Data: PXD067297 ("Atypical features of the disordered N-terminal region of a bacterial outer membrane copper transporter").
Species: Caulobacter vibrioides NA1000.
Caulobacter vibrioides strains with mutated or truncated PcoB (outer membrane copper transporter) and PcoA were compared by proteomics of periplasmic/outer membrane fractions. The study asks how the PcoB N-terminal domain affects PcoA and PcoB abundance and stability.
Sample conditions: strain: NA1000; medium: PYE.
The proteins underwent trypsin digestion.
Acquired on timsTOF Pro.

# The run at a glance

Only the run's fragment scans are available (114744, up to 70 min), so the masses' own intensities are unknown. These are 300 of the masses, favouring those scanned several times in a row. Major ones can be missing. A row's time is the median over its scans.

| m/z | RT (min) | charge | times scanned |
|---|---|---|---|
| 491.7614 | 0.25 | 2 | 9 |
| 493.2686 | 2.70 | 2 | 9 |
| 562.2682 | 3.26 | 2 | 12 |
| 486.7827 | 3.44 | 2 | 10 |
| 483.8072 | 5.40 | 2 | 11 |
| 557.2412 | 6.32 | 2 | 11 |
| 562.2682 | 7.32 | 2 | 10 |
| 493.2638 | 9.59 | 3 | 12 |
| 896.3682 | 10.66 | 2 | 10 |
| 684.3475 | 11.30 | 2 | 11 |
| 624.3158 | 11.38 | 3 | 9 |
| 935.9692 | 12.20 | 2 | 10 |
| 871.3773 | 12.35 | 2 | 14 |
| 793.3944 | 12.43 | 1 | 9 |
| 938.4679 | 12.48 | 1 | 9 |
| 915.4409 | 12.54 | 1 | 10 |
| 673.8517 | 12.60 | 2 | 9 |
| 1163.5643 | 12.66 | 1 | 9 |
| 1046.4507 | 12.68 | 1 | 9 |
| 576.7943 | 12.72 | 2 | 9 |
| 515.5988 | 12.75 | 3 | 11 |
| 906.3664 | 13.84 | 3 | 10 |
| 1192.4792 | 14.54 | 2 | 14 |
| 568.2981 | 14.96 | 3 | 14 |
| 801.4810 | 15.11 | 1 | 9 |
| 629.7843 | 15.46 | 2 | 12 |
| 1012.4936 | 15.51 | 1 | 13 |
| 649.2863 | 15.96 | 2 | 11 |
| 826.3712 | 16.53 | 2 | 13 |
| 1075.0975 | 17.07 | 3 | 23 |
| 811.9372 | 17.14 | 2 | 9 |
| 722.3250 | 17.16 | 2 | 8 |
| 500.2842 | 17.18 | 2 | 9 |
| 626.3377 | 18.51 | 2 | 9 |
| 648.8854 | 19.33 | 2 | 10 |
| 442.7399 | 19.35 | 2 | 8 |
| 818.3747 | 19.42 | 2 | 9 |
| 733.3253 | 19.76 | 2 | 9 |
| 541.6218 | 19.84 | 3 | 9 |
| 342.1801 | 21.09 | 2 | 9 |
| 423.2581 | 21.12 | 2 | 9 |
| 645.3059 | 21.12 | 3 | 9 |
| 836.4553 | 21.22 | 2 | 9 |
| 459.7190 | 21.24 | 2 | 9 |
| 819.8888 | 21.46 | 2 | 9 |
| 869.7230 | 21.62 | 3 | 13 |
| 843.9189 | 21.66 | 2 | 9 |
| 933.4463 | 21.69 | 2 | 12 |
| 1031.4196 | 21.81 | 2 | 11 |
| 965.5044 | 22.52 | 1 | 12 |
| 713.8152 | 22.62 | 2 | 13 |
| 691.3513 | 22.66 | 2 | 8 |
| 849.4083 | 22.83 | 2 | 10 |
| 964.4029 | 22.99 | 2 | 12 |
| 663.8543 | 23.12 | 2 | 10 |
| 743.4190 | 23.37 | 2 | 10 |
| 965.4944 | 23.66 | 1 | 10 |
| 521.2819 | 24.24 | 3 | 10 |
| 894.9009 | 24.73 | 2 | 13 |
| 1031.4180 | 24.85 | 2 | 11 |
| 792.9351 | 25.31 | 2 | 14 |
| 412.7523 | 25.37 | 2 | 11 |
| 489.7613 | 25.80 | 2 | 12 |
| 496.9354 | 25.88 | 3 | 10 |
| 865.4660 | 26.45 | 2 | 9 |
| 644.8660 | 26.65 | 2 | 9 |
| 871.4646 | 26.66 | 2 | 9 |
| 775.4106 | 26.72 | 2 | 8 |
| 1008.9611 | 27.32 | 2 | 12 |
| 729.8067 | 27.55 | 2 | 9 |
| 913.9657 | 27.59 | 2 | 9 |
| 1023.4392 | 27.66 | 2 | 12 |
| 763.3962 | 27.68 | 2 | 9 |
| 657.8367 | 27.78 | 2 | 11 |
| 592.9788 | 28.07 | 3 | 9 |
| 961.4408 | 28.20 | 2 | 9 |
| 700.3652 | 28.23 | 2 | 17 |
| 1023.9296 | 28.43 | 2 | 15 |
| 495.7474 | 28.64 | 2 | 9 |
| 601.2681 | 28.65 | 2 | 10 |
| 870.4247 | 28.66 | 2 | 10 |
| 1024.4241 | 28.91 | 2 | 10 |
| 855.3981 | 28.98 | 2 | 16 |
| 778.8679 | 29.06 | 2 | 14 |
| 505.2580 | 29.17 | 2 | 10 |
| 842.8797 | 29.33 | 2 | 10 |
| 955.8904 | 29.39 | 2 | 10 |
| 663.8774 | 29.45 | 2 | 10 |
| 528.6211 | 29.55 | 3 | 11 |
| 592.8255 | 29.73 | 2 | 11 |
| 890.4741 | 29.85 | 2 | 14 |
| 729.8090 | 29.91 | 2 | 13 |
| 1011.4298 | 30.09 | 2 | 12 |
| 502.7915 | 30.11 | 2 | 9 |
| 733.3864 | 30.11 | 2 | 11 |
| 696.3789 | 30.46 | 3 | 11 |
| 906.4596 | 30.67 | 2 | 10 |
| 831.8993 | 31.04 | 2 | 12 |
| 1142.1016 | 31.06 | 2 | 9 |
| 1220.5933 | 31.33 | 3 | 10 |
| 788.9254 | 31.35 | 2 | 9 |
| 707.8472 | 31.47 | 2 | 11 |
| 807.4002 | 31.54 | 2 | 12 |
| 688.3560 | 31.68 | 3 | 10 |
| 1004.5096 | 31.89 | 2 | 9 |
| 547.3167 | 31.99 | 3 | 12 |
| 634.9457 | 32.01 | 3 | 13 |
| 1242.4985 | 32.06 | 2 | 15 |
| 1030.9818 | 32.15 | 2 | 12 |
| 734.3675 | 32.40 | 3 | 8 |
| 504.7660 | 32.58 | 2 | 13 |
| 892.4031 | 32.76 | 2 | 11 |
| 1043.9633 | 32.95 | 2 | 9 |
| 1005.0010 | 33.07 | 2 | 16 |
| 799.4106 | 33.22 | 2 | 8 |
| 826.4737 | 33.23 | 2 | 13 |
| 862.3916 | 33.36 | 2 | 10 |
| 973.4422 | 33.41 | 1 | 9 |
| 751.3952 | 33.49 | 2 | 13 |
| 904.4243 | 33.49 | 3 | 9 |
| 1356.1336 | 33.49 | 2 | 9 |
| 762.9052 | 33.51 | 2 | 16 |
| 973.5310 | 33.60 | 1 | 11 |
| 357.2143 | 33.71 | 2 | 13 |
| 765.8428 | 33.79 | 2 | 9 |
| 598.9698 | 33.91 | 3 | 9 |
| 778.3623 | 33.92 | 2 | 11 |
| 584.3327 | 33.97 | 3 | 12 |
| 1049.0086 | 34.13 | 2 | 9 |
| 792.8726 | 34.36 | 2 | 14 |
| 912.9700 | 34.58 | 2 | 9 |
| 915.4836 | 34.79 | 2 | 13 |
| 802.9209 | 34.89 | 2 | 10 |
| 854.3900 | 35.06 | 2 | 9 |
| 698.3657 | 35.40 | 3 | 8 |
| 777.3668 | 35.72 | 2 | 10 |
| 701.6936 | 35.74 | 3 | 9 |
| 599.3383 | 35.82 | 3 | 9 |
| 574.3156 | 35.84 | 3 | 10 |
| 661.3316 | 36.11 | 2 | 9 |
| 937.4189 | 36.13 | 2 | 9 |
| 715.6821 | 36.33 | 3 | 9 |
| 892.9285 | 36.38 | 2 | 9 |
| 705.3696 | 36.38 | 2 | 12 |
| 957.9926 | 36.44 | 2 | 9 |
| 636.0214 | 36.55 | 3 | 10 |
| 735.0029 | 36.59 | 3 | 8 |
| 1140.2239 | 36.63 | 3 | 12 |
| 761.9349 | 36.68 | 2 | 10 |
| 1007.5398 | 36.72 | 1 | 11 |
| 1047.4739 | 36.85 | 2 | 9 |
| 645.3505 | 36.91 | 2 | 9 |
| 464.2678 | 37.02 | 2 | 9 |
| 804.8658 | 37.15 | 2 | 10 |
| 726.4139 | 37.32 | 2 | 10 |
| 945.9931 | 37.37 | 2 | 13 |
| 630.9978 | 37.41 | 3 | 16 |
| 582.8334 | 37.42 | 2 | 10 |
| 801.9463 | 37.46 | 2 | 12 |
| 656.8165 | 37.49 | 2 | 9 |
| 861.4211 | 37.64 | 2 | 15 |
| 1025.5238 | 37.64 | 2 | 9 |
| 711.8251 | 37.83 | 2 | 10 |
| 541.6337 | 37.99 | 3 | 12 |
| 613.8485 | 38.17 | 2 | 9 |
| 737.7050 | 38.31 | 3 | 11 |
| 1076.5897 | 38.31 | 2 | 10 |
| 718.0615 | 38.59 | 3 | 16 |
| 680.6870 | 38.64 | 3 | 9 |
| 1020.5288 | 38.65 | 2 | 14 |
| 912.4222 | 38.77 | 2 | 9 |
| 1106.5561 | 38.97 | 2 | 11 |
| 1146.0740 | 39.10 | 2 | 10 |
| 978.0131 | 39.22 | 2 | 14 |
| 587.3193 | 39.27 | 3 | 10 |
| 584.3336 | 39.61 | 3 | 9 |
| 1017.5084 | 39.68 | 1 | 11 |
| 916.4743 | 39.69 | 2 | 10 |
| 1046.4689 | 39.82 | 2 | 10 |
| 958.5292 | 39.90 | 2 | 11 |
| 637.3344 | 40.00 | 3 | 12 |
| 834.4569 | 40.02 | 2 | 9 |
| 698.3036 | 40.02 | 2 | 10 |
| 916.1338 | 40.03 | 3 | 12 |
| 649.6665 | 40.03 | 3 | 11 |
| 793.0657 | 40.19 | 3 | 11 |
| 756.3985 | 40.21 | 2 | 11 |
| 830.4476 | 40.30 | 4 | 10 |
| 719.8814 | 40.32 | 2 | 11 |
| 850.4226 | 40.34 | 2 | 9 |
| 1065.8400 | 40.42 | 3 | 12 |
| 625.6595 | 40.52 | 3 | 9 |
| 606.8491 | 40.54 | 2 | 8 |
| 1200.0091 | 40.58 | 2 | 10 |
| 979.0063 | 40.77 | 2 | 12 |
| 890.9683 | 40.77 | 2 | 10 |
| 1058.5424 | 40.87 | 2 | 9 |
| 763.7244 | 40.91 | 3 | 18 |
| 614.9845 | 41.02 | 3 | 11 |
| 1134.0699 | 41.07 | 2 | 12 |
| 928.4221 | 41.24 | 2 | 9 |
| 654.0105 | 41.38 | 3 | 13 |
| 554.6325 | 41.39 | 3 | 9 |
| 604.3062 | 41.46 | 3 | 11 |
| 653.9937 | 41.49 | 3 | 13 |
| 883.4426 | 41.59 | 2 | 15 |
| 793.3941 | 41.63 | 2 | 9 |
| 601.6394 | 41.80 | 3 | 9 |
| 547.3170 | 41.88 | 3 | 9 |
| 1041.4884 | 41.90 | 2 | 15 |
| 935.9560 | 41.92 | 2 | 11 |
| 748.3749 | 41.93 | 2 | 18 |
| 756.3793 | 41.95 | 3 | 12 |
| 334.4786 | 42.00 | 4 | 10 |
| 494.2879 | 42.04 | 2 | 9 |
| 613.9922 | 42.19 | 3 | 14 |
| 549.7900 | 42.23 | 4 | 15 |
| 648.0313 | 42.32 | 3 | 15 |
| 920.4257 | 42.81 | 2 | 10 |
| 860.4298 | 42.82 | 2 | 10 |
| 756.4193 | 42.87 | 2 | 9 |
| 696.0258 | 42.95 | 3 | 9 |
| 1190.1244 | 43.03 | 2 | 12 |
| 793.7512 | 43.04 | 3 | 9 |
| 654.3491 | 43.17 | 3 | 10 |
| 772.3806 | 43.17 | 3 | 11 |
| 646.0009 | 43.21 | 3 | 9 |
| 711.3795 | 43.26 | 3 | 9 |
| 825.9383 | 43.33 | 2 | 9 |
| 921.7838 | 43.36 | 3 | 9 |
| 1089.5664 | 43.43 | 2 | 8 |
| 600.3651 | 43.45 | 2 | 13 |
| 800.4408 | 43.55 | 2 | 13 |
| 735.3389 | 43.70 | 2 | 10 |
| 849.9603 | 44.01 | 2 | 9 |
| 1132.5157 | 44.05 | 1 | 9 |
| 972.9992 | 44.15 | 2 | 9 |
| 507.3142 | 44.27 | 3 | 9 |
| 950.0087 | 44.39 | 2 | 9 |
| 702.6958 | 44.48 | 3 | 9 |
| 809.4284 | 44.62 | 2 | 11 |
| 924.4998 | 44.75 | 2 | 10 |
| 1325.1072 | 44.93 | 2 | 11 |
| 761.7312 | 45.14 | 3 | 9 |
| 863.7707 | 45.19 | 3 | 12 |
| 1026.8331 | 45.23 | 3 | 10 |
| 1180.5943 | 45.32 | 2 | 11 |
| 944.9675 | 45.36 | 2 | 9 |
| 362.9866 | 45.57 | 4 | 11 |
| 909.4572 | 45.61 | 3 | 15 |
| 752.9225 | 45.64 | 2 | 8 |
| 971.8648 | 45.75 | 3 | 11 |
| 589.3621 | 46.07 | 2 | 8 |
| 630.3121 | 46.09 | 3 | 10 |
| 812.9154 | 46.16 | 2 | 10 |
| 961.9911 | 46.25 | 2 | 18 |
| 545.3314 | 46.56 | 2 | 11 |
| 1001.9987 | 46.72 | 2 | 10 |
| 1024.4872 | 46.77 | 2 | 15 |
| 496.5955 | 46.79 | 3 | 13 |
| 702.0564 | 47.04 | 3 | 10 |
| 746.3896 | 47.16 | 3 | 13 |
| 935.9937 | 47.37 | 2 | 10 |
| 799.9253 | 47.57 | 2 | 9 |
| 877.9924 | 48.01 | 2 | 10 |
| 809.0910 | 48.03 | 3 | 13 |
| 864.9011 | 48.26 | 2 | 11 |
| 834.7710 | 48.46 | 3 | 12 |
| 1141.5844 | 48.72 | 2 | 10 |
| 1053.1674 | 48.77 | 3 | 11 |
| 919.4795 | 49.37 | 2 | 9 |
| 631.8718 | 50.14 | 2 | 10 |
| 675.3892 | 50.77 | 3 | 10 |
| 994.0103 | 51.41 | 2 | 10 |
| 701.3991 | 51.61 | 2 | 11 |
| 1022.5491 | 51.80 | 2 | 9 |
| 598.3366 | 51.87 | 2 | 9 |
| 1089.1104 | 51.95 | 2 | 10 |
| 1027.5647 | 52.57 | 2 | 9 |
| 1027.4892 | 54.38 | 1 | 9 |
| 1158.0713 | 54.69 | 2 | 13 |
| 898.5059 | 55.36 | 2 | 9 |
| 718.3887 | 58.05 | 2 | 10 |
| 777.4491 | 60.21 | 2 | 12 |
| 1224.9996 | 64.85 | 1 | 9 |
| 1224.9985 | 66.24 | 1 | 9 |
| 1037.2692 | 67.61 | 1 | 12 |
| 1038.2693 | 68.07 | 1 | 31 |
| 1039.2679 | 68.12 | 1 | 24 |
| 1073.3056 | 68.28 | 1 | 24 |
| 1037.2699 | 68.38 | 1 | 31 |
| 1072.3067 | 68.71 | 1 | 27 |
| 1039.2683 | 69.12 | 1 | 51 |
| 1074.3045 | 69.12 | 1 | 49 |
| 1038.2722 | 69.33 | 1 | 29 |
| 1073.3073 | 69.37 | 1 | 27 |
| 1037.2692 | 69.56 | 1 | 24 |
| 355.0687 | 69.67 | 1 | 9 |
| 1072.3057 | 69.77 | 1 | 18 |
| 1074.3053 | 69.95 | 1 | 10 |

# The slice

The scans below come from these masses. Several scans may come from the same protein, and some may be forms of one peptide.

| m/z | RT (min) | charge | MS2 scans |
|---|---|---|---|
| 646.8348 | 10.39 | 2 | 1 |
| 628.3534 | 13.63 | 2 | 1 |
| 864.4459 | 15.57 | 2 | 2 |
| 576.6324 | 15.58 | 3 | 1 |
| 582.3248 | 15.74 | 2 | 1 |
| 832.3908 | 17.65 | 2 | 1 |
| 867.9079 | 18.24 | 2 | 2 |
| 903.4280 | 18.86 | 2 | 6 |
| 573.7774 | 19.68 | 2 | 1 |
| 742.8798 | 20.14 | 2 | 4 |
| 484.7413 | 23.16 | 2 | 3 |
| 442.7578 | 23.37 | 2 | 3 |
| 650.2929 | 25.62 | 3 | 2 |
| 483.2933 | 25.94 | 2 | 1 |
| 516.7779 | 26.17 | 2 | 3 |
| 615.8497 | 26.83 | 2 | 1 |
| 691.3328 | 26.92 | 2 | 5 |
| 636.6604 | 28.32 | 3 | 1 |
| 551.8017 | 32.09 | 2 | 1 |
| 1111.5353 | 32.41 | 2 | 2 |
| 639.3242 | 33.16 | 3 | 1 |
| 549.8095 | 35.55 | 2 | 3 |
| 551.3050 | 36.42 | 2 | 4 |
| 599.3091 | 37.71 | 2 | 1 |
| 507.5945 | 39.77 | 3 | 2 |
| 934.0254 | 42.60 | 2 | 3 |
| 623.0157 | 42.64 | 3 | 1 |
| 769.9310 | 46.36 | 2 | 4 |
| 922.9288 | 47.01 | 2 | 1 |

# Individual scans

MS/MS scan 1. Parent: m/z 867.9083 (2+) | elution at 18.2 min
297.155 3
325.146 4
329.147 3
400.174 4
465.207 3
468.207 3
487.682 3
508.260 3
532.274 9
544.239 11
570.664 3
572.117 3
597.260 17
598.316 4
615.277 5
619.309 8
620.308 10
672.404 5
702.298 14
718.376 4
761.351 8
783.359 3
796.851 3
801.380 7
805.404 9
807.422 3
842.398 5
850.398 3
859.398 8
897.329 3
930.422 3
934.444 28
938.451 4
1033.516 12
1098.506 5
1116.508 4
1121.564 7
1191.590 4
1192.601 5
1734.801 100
Annotated peaks:
m/z 532.274: y6
m/z 619.309: y7
m/z 718.376: y8
m/z 805.404: y9
m/z 934.444: y10
m/z 1033.516: y11
m/z 1191.590: y13
m/z 761.351: y17^2
m/z 544.239: b7
m/z 615.277: b8
m/z 702.298: b9
m/z 801.380: b10
m/z 930.422: b11
m/z 1116.508: b13
m/z 508.260: y11-18^2
m/z 325.146: b4-18
m/z 597.260: b8-18
m/z 783.359: b10-18
m/z 1098.506: b13-18
m/z 859.398: p-17^2
m/z 329.147: AAEG internal
m/z 1192.601: y13 13C
Top hit: AAAEGGSASVESVSGADAAK
Estimated confidence: highly likely, 90%
Other possibilities: none close

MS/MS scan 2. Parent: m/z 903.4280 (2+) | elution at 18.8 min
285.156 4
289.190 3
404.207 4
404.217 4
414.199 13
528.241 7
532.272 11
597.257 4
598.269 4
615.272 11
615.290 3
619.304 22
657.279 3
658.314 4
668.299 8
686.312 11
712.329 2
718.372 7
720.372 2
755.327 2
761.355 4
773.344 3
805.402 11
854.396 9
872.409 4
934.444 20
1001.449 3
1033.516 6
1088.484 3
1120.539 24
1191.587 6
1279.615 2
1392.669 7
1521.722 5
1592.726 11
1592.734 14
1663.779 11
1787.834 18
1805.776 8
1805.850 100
Against scan 1, the neutral mass is about 71.04 Da heavier. The peaks in common include that scan's y6, y7, y8, y9, y10, y11, y13 and y17^2. Moved by the same mass: scan 1's b7 to 615.272 (b8 here), b8 to 686.312 (b9 here), b9 to 773.344 (b10 here), b10 to 872.409 (b11 here), b11 to 1001.449 (b12 here).
Annotated peaks:
m/z 289.190: y3
m/z 404.217: y4
m/z 532.272: y6
m/z 619.304: y7
m/z 718.372: y8
m/z 805.402: y9
m/z 934.444: y10
m/z 1033.516: y11
m/z 1120.539: y12
m/z 1191.587: y13
m/z 1392.669: y16
m/z 1521.722: y17
m/z 761.355: y17^2
m/z 1592.734: y18
m/z 1663.779: y19
m/z 285.156: b4
m/z 414.199: b5
m/z 528.241: b7
m/z 615.272: b8
m/z 686.312: b9
m/z 773.344: b10
m/z 872.409: b11
m/z 1001.449: b12
m/z 1088.484: b13
m/z 597.257: b8-18
m/z 668.299: b9-18
m/z 755.327: b10-18
m/z 854.396: b11-18
m/z 658.314: a9
m/z 1805.850: p
Top hit: AAAAEGGSASVESVSGADAAK
Estimated confidence: almost certain, 99%
Other possibilities: none close

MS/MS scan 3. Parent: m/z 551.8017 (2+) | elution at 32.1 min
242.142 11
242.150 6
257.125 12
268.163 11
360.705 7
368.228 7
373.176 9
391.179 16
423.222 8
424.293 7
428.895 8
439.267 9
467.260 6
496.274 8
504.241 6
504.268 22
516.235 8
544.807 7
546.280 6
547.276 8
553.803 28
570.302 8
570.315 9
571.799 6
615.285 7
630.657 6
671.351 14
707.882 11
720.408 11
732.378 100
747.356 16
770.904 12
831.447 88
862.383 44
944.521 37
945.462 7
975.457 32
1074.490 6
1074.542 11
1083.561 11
Annotated peaks:
m/z 391.179: y3
m/z 504.268: y4
m/z 732.378: y6
m/z 831.447: y7
m/z 944.521: y8
m/z 373.176: y3-18
Top hit: GTIVVELEDK
Estimated confidence: almost certain, 99%
Other possibilities: none close
Looks chimeric with: IGAAGPIVIDNSSHFR (3+), giving b3 242.150, b6 467.260, y4 546.280, y6 747.356, y7 862.383

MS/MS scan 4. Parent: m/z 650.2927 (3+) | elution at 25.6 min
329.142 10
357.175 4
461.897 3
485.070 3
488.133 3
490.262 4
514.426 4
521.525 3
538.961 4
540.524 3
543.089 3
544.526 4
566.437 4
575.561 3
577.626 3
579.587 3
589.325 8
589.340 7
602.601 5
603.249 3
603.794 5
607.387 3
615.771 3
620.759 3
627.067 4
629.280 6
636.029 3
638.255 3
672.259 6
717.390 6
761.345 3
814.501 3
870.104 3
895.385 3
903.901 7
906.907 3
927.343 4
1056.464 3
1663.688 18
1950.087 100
Annotated peaks:
m/z 490.262: y5
m/z 589.325: y6
m/z 717.390: y7
m/z 615.771: y11^2
m/z 761.345: y14^2
m/z 903.901: y17^2
m/z 357.175: b4
m/z 895.385: y17-17^2
Top hit: AAVDAGYAPNDYQVGQTGK with an aluminium ion in place of three protons (+23.958 Da); the site is not settled
Estimated confidence: about even, 40%
Other possibilities: none close

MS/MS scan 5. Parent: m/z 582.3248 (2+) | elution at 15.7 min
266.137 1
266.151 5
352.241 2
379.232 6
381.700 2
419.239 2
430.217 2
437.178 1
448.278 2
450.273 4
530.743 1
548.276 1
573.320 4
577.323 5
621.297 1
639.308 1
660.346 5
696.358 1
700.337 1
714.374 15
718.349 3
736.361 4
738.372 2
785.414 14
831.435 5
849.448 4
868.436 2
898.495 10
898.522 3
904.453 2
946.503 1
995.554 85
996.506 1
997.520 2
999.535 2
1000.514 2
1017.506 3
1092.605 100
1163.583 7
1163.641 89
Annotated peaks:
m/z 448.278: y4
m/z 577.323: y5
m/z 714.374: y6
m/z 785.414: y7
m/z 898.495: y8
m/z 995.554: y9
m/z 1092.605: y10
m/z 266.151: b3
m/z 379.232: b4
m/z 450.273: b5
m/z 904.453: b9
m/z 696.358: y6-18
m/z 999.535: b10-18
m/z 573.320: p-18^2
m/z 1163.641: p
m/z 419.239: PIAH internal
Top hit: APPIAHESTLK
Estimated confidence: almost certain, 99%
Other possibilities: none close

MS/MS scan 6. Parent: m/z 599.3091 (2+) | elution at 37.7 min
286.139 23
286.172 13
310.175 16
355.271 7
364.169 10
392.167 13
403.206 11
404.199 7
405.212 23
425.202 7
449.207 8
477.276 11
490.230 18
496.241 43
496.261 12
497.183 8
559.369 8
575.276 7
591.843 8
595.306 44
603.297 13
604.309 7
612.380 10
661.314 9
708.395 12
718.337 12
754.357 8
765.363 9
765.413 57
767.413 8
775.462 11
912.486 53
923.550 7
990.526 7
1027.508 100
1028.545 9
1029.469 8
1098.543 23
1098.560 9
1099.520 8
Annotated peaks:
m/z 310.175: y2
m/z 425.202: y3
m/z 496.241: y4
m/z 595.306: y5
m/z 708.395: y6
m/z 765.413: y7
m/z 912.486: y8
m/z 1027.508: y9
m/z 1098.543: y10
m/z 286.139: b3
m/z 490.230: b5
Top hit: VADFGLVADYK
Estimated confidence: almost certain, 99%
Other possibilities: none close

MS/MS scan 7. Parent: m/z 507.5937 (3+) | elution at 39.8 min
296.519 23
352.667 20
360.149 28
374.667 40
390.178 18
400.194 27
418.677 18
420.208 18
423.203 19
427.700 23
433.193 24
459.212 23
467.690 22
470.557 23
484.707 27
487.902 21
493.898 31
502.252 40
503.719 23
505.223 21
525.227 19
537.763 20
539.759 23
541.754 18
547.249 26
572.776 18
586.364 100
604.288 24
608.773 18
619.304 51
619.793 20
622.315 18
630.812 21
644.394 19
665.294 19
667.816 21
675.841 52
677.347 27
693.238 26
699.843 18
Annotated peaks: nothing assigned
Top hit: not identified

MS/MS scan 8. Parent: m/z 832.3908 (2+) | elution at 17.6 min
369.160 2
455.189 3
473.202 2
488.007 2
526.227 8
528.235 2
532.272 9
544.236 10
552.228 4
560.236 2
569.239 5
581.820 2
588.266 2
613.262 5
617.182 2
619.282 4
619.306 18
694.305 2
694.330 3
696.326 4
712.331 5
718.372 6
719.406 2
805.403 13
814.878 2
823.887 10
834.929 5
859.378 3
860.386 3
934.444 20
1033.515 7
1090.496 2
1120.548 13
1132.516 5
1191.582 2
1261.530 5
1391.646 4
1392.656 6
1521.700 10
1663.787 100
Compared with scan 1, the neutral mass is about 71.04 Da lighter. Shared peaks include scan 1's y6, y7, y8, y9, y10, y11 and y13. Moved by the same mass: scan 1's b7 to 473.202 (b6 here), b8 to 544.236 (b7 here), b11 to 859.378 (b10 here).
Annotated peaks:
m/z 532.272: y6
m/z 619.306: y7
m/z 718.372: y8
m/z 805.403: y9
m/z 934.444: y10
m/z 1033.515: y11
m/z 1120.548: y12
m/z 1191.582: y13
m/z 1392.656: y16
m/z 1521.700: y17
m/z 473.202: b6
m/z 544.236: b7
m/z 859.378: b10
m/z 1132.516: b13
m/z 455.189: b6-18
m/z 526.227: b7-18
m/z 613.262: b8-18
m/z 712.331: b9-18
m/z 860.386: b10 13C
Top hit: AAEGGSASVESVSGADAAK
Estimated confidence: almost certain, 99%
Other possibilities: none close

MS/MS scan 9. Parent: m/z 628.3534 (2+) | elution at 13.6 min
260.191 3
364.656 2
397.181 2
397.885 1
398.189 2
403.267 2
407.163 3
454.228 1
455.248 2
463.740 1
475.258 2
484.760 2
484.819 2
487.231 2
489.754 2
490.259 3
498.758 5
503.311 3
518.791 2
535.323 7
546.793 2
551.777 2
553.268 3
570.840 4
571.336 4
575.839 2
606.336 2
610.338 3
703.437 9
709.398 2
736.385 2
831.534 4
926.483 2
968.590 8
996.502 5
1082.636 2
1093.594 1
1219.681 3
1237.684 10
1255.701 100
Annotated peaks:
m/z 503.311: y5
m/z 703.437: y7
m/z 831.534: y8
m/z 968.590: y9
m/z 535.323: y10^2
m/z 570.840: y11^2
m/z 553.268: b5
m/z 996.502: b10
m/z 498.758: b10^2
m/z 407.163: b4-18
m/z 454.228: b9-18^2
m/z 489.754: b10-18^2
m/z 546.793: b11-17^2
m/z 1255.701: p
Top hit: DATHKTVTAALK
Estimated confidence: almost certain, 99%
Other possibilities: none close

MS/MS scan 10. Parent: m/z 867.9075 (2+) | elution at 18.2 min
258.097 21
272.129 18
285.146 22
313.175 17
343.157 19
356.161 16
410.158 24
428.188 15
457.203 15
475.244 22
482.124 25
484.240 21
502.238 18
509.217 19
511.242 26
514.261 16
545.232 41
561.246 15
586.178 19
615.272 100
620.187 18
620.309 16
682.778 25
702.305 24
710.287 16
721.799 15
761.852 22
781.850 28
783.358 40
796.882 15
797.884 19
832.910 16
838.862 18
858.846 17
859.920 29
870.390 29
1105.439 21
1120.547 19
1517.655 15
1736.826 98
Compared with scan 2, this peptide measures about 71.04 Da lighter. Recurring here: scan 2's y12. Moved by the same mass: scan 2's b5 to 343.157 (b4 here), b7 to 457.203 (b6 here), b9 to 615.272 (b8 here), b10 to 702.305 (b9 here).
Annotated peaks:
m/z 475.244: y5
m/z 1120.547: y12
m/z 796.882: y18^2
m/z 343.157: b4
m/z 457.203: b6
m/z 615.272: b8
m/z 702.305: b9
m/z 1517.655: b18
m/z 514.261: y6-18
m/z 783.358: b10-18
Top hit: AAAEGGSASVESVSGADAAK
Estimated confidence: about even, 50%
Other possibilities: none close

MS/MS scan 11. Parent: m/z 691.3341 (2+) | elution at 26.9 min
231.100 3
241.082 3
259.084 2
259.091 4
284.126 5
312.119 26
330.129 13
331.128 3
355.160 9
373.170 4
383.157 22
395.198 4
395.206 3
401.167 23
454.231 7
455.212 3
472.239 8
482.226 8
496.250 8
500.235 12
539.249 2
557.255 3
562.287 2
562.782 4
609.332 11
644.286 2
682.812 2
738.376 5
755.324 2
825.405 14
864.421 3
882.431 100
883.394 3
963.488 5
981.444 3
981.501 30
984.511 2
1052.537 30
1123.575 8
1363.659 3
Annotated peaks:
m/z 395.206: y3
m/z 496.250: y4
m/z 609.332: y5
m/z 738.376: y6
m/z 825.405: y7
m/z 882.431: y8
m/z 981.501: y9
m/z 1052.537: y10
m/z 1123.575: y11
m/z 562.287: y11^2
m/z 259.091: b2
m/z 330.129: b3
m/z 401.167: b4
m/z 500.235: b5
m/z 557.255: b6
m/z 644.286: b7
m/z 864.421: y8-18
m/z 963.488: y9-18
m/z 241.082: b2-18
m/z 312.119: b3-18
m/z 383.157: b4-18
m/z 482.226: b5-18
m/z 539.249: b6-18
m/z 755.324: b8-18
m/z 231.100: a2
m/z 373.170: a4
m/z 472.239: a5
m/z 682.812: p-17^2
Top hit: EEAAVGSELTGYR
Estimated confidence: almost certain, 99%
Other possibilities: none close

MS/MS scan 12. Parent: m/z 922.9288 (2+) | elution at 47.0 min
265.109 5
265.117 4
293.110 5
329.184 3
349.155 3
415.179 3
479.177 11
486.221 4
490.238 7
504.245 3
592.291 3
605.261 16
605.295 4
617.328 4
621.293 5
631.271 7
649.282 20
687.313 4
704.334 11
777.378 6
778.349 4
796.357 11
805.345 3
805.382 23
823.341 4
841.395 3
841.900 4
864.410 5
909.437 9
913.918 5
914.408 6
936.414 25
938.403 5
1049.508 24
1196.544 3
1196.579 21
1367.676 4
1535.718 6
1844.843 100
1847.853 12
Annotated peaks:
m/z 490.238: y4
m/z 605.261: y5
m/z 704.334: y6
m/z 805.382: y7
m/z 936.414: y8
m/z 1049.508: y9
m/z 1196.579: y10
m/z 841.395: y15^2
m/z 293.110: b2
m/z 479.177: b4
m/z 649.282: b6
m/z 796.357: b7
m/z 909.437: b8
m/z 687.313: y6-17
m/z 1535.718: y14-17
m/z 631.271: b6-18
m/z 778.349: b7-18
m/z 265.117: a2
m/z 621.293: a6
m/z 913.918: p-18^2
m/z 914.408: p-17^2
m/z 1844.843: p
m/z 841.900: y15^2 13C
Top hit: YEADGLFLMTVDSNNR
Estimated confidence: almost certain, 99%
Other possibilities: none close

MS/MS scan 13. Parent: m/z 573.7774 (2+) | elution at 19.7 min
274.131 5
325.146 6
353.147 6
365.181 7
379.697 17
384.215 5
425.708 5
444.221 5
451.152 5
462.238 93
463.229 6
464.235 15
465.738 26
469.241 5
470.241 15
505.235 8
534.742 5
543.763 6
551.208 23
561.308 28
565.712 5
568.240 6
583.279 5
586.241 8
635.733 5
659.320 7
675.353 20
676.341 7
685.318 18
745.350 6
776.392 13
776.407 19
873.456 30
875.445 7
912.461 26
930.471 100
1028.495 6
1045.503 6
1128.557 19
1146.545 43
Annotated peaks:
m/z 365.181: y3
m/z 462.238: y4
m/z 561.308: y5
m/z 675.353: y6
m/z 776.392: y7
m/z 873.456: y8
m/z 930.471: y9
m/z 465.738: y9^2
m/z 1045.503: y10
m/z 586.241: b6
m/z 685.318: b7
m/z 444.221: y4-18
m/z 379.697: y7-18^2
m/z 912.461: y9-18
m/z 353.147: b4-18
m/z 568.240: b6-18
m/z 1146.545: p
Top hit: TDGPTNVPSMK
Estimated confidence: almost certain, 99%
Other possibilities: none close

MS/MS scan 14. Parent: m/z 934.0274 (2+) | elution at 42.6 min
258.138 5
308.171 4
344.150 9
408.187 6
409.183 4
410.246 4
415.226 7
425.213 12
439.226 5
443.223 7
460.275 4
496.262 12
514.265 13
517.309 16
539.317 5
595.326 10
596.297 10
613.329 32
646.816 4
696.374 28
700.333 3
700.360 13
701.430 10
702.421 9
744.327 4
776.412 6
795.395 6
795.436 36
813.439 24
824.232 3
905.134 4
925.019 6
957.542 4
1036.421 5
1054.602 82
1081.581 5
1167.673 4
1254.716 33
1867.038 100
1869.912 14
Annotated peaks:
m/z 517.309: y5
m/z 701.430: y7
m/z 957.542: y10
m/z 1054.602: y11
m/z 1167.673: y12
m/z 1254.716: y13
m/z 344.150: b4
m/z 443.223: b5
m/z 514.265: b6
m/z 613.329: b7
m/z 700.360: b8
m/z 813.439: b9
m/z 425.213: b5-18
m/z 595.326: b7-18
m/z 596.297: b7-17
m/z 795.436: b9-18
m/z 415.226: a5
m/z 925.019: p-18^2
m/z 1867.038: p
Top hit: AGQSVAVSLPAGQALSGVVR
Estimated confidence: highly likely, 90%
Other possibilities: none close

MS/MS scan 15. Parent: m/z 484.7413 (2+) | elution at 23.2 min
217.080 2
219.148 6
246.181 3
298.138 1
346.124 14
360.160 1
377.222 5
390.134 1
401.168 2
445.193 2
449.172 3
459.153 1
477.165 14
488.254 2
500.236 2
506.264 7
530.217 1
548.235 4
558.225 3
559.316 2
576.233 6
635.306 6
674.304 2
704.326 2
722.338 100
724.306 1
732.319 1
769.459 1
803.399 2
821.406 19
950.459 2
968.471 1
Annotated peaks:
m/z 246.181: y2
m/z 377.222: y3
m/z 506.264: y4
m/z 635.306: y5
m/z 722.338: y6
m/z 821.406: y7
m/z 488.254: y4-18
m/z 704.326: y6-18
m/z 803.399: y7-18
m/z 219.148: a2
m/z 968.471: p
m/z 217.080: SE internal
m/z 346.124: SEE internal
m/z 360.160: EMV internal
m/z 390.134: EEM internal
m/z 445.193: VSEE internal
m/z 477.165: SEEM internal
Top hit: FVSEEMVK
Estimated confidence: almost certain, 99%
Other possibilities: none close

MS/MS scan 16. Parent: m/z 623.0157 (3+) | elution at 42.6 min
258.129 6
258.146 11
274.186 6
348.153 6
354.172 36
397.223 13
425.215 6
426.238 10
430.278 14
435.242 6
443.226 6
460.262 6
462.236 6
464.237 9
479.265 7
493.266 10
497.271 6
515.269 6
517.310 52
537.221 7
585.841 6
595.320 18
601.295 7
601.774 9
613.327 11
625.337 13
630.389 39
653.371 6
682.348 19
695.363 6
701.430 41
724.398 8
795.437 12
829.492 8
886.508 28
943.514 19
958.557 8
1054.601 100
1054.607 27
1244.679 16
The same neutral mass as scan 14, in a different charge state and at about the same time. Shared peaks include that scan's b5, b7, y5, y7 and y11.
Annotated peaks:
m/z 274.186: y2
m/z 430.278: y4
m/z 517.310: y5
m/z 630.389: y6
m/z 701.430: y7
m/z 829.492: y8
m/z 886.508: y9
m/z 1054.601: y11
m/z 443.226: b5
m/z 613.327: b7
m/z 435.242: y9-17^2
m/z 425.215: b5-18
m/z 595.320: b7-18
m/z 682.348: b8-18
m/z 795.437: b9-18
m/z 258.146: SVA internal
Top hit: AGQSVAVSLPAGQALSGVVR
Estimated confidence: almost certain, 99%
Other possibilities: none close

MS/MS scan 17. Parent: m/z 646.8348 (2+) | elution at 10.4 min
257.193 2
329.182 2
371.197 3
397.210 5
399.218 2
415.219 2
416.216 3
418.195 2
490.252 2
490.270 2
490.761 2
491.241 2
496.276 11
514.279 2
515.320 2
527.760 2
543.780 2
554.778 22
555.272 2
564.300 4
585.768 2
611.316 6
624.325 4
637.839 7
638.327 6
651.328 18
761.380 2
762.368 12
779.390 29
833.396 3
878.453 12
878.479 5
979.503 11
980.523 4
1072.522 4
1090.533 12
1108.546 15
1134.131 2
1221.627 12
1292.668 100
Annotated peaks:
m/z 564.300: y5
m/z 651.328: y6
m/z 779.390: y7
m/z 878.453: y8
m/z 979.503: y9
m/z 490.252: y9^2
m/z 1108.546: y10
m/z 554.778: y10^2
m/z 1221.627: y11
m/z 611.316: y11^2
m/z 415.219: b4
m/z 514.279: b5
m/z 761.380: y7-18
m/z 762.368: y7-17
m/z 1090.533: y10-18
m/z 397.210: b4-18
m/z 496.276: b5-18
m/z 624.325: b6-18
m/z 637.839: p-18^2
m/z 638.327: p-17^2
m/z 1292.668: p
m/z 329.182: TVQ internal
m/z 416.216: TVQS internal
m/z 418.195: SDSK internal
Top hit: ALETVQSSDSKK
Estimated confidence: almost certain, 99%
Other possibilities: none close

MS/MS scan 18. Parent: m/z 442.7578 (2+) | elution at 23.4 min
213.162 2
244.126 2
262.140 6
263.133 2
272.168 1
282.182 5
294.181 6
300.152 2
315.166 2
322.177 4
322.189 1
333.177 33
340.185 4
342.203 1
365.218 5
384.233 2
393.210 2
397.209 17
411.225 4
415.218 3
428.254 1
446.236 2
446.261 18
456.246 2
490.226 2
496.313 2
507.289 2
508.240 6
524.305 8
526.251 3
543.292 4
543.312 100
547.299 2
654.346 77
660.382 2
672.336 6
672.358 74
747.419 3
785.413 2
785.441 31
Annotated peaks:
m/z 262.140: y2
m/z 333.177: y3
m/z 446.261: y4
m/z 543.312: y5
m/z 672.358: y6
m/z 785.441: y7
m/z 213.162: b2
m/z 342.203: b3
m/z 244.126: y2-18
m/z 315.166: y3-18
m/z 428.254: y4-18
m/z 654.346: y6-18
m/z 282.182: PLA internal
m/z 322.177: IEP-18 internal
m/z 340.185: IEP internal
m/z 397.209: PLAD internal
m/z 411.225: EPLA internal
Top hit: VIEPLADK
Estimated confidence: almost certain, 99%
Other possibilities: none close

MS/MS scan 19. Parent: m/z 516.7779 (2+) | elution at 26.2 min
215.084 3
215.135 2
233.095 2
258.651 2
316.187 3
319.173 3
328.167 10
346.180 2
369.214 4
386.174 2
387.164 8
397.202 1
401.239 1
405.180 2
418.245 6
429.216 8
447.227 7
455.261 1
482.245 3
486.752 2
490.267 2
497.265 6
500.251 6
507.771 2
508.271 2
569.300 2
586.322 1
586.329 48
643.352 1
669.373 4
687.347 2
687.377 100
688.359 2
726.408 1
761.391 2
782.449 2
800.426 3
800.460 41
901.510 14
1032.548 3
Annotated peaks:
m/z 319.173: y3
m/z 418.245: y4
m/z 586.329: y6
m/z 687.377: y7
m/z 800.460: y8
m/z 901.510: y9
m/z 233.095: b2
m/z 346.180: b3
m/z 447.227: b4
m/z 569.300: y6-17
m/z 669.373: y7-18
m/z 782.449: y8-18
m/z 215.084: b2-18
m/z 328.167: b3-18
m/z 429.216: b4-18
m/z 500.251: b5-18
m/z 507.771: p-18^2
m/z 508.271: p-17^2
m/z 1032.548: p
m/z 316.187: TIT internal
m/z 369.214: TAPV internal
Top hit: MTITAPVSGR
Estimated confidence: almost certain, 99%
Other possibilities: none close

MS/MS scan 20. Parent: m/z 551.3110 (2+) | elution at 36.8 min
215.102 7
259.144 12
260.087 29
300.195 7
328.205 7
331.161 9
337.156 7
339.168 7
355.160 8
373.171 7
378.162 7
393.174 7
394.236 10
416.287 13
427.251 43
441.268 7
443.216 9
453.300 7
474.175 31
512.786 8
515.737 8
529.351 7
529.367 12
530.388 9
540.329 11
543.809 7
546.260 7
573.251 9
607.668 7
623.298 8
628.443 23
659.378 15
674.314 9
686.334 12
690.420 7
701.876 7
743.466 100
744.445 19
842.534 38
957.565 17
Annotated peaks:
m/z 416.287: y4
m/z 529.367: y5
m/z 628.443: y6
m/z 743.466: y7
m/z 842.534: y8
m/z 957.565: y9
m/z 260.087: b3
m/z 474.175: b5
m/z 573.251: b6
m/z 686.334: b7
m/z 300.195: y3-17
m/z 215.102: DV internal
m/z 427.251: VDVL internal
Top hit: SGDVDVLVLGK
Estimated confidence: almost certain, 99%
Other possibilities: none close

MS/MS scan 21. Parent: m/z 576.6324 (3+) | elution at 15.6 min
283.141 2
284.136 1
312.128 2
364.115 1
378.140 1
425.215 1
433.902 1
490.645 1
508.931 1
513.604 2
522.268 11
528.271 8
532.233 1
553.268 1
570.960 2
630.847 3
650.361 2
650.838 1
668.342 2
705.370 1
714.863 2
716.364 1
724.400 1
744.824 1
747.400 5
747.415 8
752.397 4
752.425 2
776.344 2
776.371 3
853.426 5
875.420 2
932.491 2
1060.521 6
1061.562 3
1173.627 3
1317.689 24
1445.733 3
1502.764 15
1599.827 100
Annotated peaks:
m/z 425.215: y3
m/z 522.268: y4
m/z 650.361: y5
m/z 747.415: y6
m/z 932.491: y8
m/z 1173.627: y10
m/z 630.847: y11^2
m/z 1317.689: y12
m/z 1445.733: y13
m/z 1502.764: y14
m/z 1599.827: y15
m/z 283.141: b4
m/z 668.342: b8
m/z 853.426: b10
m/z 650.838: y12-17^2
m/z 714.863: y13-17^2
m/z 1060.521: b12-18
m/z 570.960: p-17^3
Top hit: GAPGQGSIQGQPKPYSR
Estimated confidence: almost certain, 99%
Other possibilities: none close

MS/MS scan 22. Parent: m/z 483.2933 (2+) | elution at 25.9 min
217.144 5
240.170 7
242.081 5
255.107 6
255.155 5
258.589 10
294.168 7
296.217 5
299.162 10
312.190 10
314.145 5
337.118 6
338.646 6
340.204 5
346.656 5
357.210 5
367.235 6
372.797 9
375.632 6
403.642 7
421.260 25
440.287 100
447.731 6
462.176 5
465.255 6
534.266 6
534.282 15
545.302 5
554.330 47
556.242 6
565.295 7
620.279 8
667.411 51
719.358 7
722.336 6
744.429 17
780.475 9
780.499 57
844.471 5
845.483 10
Annotated peaks:
m/z 440.287: y4
m/z 554.330: y5
m/z 667.411: y6
m/z 780.499: y7
Top hit: GQILNPPVK
Estimated confidence: almost certain, 99%
Other possibilities: none close

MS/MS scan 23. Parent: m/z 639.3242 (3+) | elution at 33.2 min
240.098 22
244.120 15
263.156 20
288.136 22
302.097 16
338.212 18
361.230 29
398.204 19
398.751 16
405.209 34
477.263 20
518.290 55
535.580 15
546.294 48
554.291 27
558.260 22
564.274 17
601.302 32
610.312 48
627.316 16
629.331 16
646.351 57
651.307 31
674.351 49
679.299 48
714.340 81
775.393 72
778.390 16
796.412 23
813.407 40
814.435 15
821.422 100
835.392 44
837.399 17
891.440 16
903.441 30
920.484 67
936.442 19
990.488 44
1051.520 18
Annotated peaks:
m/z 405.209: y3
m/z 518.290: y4
m/z 646.351: y5
m/z 775.393: y6
m/z 990.488: y8
m/z 714.340: b8
m/z 813.407: b9
Top hit: VSGLDGQGVLSQEQIETR
Estimated confidence: highly likely, 90%
Other possibilities: none close

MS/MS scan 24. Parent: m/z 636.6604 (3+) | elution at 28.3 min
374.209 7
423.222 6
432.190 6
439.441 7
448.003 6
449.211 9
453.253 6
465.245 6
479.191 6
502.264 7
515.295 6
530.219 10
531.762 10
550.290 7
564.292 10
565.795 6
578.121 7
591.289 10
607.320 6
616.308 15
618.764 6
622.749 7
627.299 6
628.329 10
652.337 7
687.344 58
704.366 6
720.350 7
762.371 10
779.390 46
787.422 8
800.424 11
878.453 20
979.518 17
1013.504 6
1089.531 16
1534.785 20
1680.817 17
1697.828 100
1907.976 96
Against scan 17, the neutral mass is about 615.30 Da heavier. Recurring here: scan 17's y5, y7, y8 and y9.
Annotated peaks:
m/z 564.292: y5
m/z 779.390: y7
m/z 878.453: y8
m/z 979.518: y9
m/z 1534.785: y15
m/z 1697.828: y16
m/z 374.209: b3
m/z 502.264: b5
m/z 616.308: b6
m/z 687.344: b7
m/z 800.424: b8
m/z 762.371: y7-17
m/z 1680.817: y16-17
m/z 1013.504: b10-17
m/z 1907.976: p
Top hit: PIYAGNALETVQSSDSKK
Estimated confidence: almost certain, 99%
Other possibilities: none close

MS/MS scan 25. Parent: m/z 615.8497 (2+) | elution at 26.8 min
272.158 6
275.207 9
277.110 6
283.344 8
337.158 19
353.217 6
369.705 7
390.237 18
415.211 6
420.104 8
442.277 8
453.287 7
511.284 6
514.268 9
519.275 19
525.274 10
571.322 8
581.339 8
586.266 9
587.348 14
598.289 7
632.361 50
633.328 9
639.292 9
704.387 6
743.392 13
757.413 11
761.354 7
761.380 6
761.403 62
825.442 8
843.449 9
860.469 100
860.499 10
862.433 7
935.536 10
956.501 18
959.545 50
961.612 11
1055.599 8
Compared with scan 3, this peptide measures about 128.10 Da heavier. Moved by the same mass: that scan's y3 to 519.275 (y4 here), y4 to 632.361 (y5 here), y6 to 860.469 (y7 here), y7 to 959.545 (y8 here).
Annotated peaks:
m/z 275.207: y2
m/z 390.237: y3
m/z 519.275: y4
m/z 632.361: y5
m/z 761.403: y6
m/z 860.469: y7
m/z 959.545: y8
m/z 587.348: y10^2
m/z 272.158: b3
m/z 956.501: b9
m/z 743.392: y6-18
m/z 843.449: y7-17
m/z 1055.599: y9-17
m/z 353.217: b4-18
m/z 581.339: b6-18
Top hit: GTIVVELEDKK
Estimated confidence: almost certain, 99%
Other possibilities: none close

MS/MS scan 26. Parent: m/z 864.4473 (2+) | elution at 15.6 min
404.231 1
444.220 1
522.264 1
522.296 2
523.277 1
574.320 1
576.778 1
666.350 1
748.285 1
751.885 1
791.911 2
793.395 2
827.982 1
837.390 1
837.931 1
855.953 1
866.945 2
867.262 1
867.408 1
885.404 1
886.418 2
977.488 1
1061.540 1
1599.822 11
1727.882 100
Annotated peaks:
m/z 522.264: y4
m/z 751.885: y14^2
m/z 1599.822: y15
m/z 791.911: y15-17^2
m/z 1727.882: p
Top hit: GAPGQGSIQGQPKPYSR
Estimated confidence: about even, 60%
Other possibilities: none close

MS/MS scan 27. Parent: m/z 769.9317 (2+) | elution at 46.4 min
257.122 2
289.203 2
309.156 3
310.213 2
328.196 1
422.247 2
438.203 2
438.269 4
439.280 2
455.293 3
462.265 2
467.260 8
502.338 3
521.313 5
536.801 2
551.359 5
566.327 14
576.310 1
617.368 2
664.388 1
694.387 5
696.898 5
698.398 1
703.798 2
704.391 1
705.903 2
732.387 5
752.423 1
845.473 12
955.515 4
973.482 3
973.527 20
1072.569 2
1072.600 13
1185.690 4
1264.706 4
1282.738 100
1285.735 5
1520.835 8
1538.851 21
Annotated peaks:
m/z 502.338: y4
m/z 617.368: y5
m/z 732.387: y6
m/z 845.473: y7
m/z 973.527: y8
m/z 1072.600: y9
m/z 536.801: y9^2
m/z 1185.690: y10
m/z 1282.738: y11
m/z 705.903: y12^2
m/z 257.122: b3
m/z 467.260: b5
m/z 566.327: b6
m/z 694.387: b7
m/z 955.515: y8-18
m/z 1264.706: y11-18
m/z 696.898: y12-18^2
m/z 1538.851: p
m/z 310.213: PLV internal
m/z 438.269: QPLV internal
Top hit: AGQPLVQLDDTLLR
Estimated confidence: almost certain, 99%
Other possibilities: none close

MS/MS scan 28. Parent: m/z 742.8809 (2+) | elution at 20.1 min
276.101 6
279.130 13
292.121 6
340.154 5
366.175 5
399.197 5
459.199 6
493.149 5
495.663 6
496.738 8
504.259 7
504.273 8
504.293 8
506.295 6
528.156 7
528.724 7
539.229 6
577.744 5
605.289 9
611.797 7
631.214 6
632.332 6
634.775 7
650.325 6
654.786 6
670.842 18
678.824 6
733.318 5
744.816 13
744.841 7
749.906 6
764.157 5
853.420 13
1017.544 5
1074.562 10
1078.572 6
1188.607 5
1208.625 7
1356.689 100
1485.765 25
Compared with scan 21, this peptide measures about 243.13 Da lighter. The peaks in common include scan 21's b10. Shifted by that mass: that scan's y12 to 1074.562 (y10 here), y15 to 1356.689 (y13 here).
Annotated peaks:
m/z 279.130: y2
m/z 504.273: y4
m/z 632.332: y5
m/z 1017.544: y9
m/z 1074.562: y10
m/z 1356.689: y13
m/z 853.420: b10
m/z 650.325: b8-18
m/z 1188.607: b13-18
Top hit: GAPGQGSIQGQPKPY
Estimated confidence: more likely than not, 70%
Other possibilities: none close

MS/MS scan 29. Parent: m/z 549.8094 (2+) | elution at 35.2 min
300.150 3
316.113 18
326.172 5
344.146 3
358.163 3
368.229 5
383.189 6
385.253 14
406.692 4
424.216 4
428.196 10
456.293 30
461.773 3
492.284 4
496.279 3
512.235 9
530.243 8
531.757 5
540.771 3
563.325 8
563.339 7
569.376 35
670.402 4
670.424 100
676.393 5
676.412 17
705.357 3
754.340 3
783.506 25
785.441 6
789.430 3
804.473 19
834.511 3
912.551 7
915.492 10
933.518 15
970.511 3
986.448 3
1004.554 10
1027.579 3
Annotated peaks:
m/z 385.253: y3
m/z 456.293: y4
m/z 569.376: y5
m/z 670.424: y6
m/z 783.506: y7
m/z 912.551: y8
m/z 1027.579: y9
m/z 316.113: b3
m/z 530.243: b5
m/z 368.229: y3-17
m/z 512.235: b5-18
m/z 358.163: DEI internal
Top hit: ADEITLAPIR
Estimated confidence: almost certain, 99%
Other possibilities: none close

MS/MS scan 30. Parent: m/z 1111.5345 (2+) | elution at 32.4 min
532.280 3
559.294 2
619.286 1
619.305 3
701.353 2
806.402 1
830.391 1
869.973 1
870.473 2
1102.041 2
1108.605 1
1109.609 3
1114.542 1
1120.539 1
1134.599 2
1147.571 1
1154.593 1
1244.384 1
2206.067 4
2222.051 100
Compared with scan 2, the neutral mass is about 416.21 Da heavier. Shared peaks include scan 2's y6, y7 and y12. Moved by the same mass: that scan's b4 to 701.353 (b8 here).
Annotated peaks:
m/z 532.280: y6
m/z 619.305: y7
m/z 1120.539: y12
m/z 559.294: b6
m/z 701.353: b8
m/z 830.391: b9
m/z 2222.051: p
Top hit: PTAFAAAAEGGSASVESVSGADAAK
Estimated confidence: highly likely, 90%
Other possibilities: none close

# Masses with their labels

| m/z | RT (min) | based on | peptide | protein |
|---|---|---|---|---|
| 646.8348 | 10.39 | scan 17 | ALETVQSSDSKK | Electron transfer flavoprotein subunit alpha (A0A0H3C7R1) |
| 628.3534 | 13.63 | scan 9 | DATHKTVTAALK | Electron transfer flavoprotein subunit alpha (A0A0H3C7R1) |
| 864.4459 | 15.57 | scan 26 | GAPGQGSIQGQPKPYSR (uncertain) | peptidylprolyl isomerase (A0A0H3C5B3), if the peptide is right |
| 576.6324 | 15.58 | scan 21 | GAPGQGSIQGQPKPYSR | peptidylprolyl isomerase (A0A0H3C5B3) |
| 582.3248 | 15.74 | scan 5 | APPIAHESTLK | peptidylprolyl isomerase (A0A0H3C5B3) |
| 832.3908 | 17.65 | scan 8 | AAEGGSASVESVSGADAAK | Electron transfer flavoprotein subunit alpha (A0A0H3C7R1) |
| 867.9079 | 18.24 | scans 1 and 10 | AAAEGGSASVESVSGADAAK | Electron transfer flavoprotein subunit alpha (A0A0H3C7R1) |
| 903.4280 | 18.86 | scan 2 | AAAAEGGSASVESVSGADAAK | Electron transfer flavoprotein subunit alpha (A0A0H3C7R1) |
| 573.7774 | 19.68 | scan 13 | TDGPTNVPSMK | peptidylprolyl isomerase (A0A0H3C5B3) |
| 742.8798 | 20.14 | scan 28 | GAPGQGSIQGQPKPY (uncertain) | peptidylprolyl isomerase (A0A0H3C5B3), if the peptide is right |
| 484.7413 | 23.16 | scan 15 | FVSEEMVK | Electron transfer flavoprotein subunit alpha (A0A0H3C7R1) |
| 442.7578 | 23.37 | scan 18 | VIEPLADK | Electron transfer flavoprotein subunit alpha (A0A0H3C7R1) |
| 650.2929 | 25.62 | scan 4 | AAVDAGYAPNDYQVGQTGK plus an aluminium ion in place of three protons (+23.958 Da), site not determined (only a guess) | Electron transfer flavoprotein subunit alpha (A0A0H3C7R1), if the peptide is right |
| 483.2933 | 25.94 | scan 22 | GQILNPPVK | peptidylprolyl isomerase (A0A0H3C5B3) |
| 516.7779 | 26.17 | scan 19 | MTITAPVSGR | RND family efflux transporter, MFP subunit (A0A0H3CC02) |
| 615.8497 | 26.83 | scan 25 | GTIVVELEDKK | peptidylprolyl isomerase (A0A0H3C5B3) |
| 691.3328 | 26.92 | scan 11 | EEAAVGSELTGYR | RND family efflux transporter, MFP subunit (A0A0H3CC02) |
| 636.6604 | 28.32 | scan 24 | PIYAGNALETVQSSDSKK | Electron transfer flavoprotein subunit alpha (A0A0H3C7R1) |
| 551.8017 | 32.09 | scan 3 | GTIVVELEDK | peptidylprolyl isomerase (A0A0H3C5B3) |
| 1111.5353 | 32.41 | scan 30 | PTAFAAAAEGGSASVESVSGADAAK | Electron transfer flavoprotein subunit alpha (A0A0H3C7R1) |
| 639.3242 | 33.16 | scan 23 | VSGLDGQGVLSQEQIETR | RND family efflux transporter, MFP subunit (A0A0H3CC02) |
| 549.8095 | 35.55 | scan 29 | ADEITLAPIR | eipA |
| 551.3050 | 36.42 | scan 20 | SGDVDVLVLGK | Electron transfer flavoprotein subunit alpha (A0A0H3C7R1) |
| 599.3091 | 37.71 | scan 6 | VADFGLVADYK | Electron transfer flavoprotein subunit alpha (A0A0H3C7R1) |
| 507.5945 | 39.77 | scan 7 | not assigned | - |
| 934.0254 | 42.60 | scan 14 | AGQSVAVSLPAGQALSGVVR | RND family efflux transporter, MFP subunit (A0A0H3CC02) |
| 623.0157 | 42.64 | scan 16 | AGQSVAVSLPAGQALSGVVR | RND family efflux transporter, MFP subunit (A0A0H3CC02) |
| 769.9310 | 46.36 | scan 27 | AGQPLVQLDDTLLR | RND family efflux transporter, MFP subunit (A0A0H3CC02) |
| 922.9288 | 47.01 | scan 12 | YEADGLFLMTVDSNNR | RND family efflux transporter, MFP subunit (A0A0H3CC02) |

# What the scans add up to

- Scans 1, 2, 6, 8, 9, 15, 17, 18, 20, 24 and 30: 11 peptides of Electron transfer flavoprotein subunit alpha (CCNA_00763, A0A0H3C7R1). These scans cover residues 16-27, 29-39, 126-143, 149-173, 176-183, 211-218 and 288-298 of its 313 residues. Scans 4 and 10 may belong here too.
- Scans 3, 5, 13, 21, 22 and 25: 6 peptides of peptidylprolyl isomerase (CCNA_01030, A0A0H3C5B3). These scans cover residues 43-53, 83-99, 101-111 and 179-198 of its 205 residues. Scans 26 and 28 may belong here too.
- Scans 11, 12, 14, 16, 19, 23 and 27: 6 peptides of RND family efflux transporter, MFP subunit (CCNA_03300, A0A0H3CC02). These scans cover residues 83-95, 109-122, 142-159, 180-189, 233-252 and 304-319 of its 369 residues.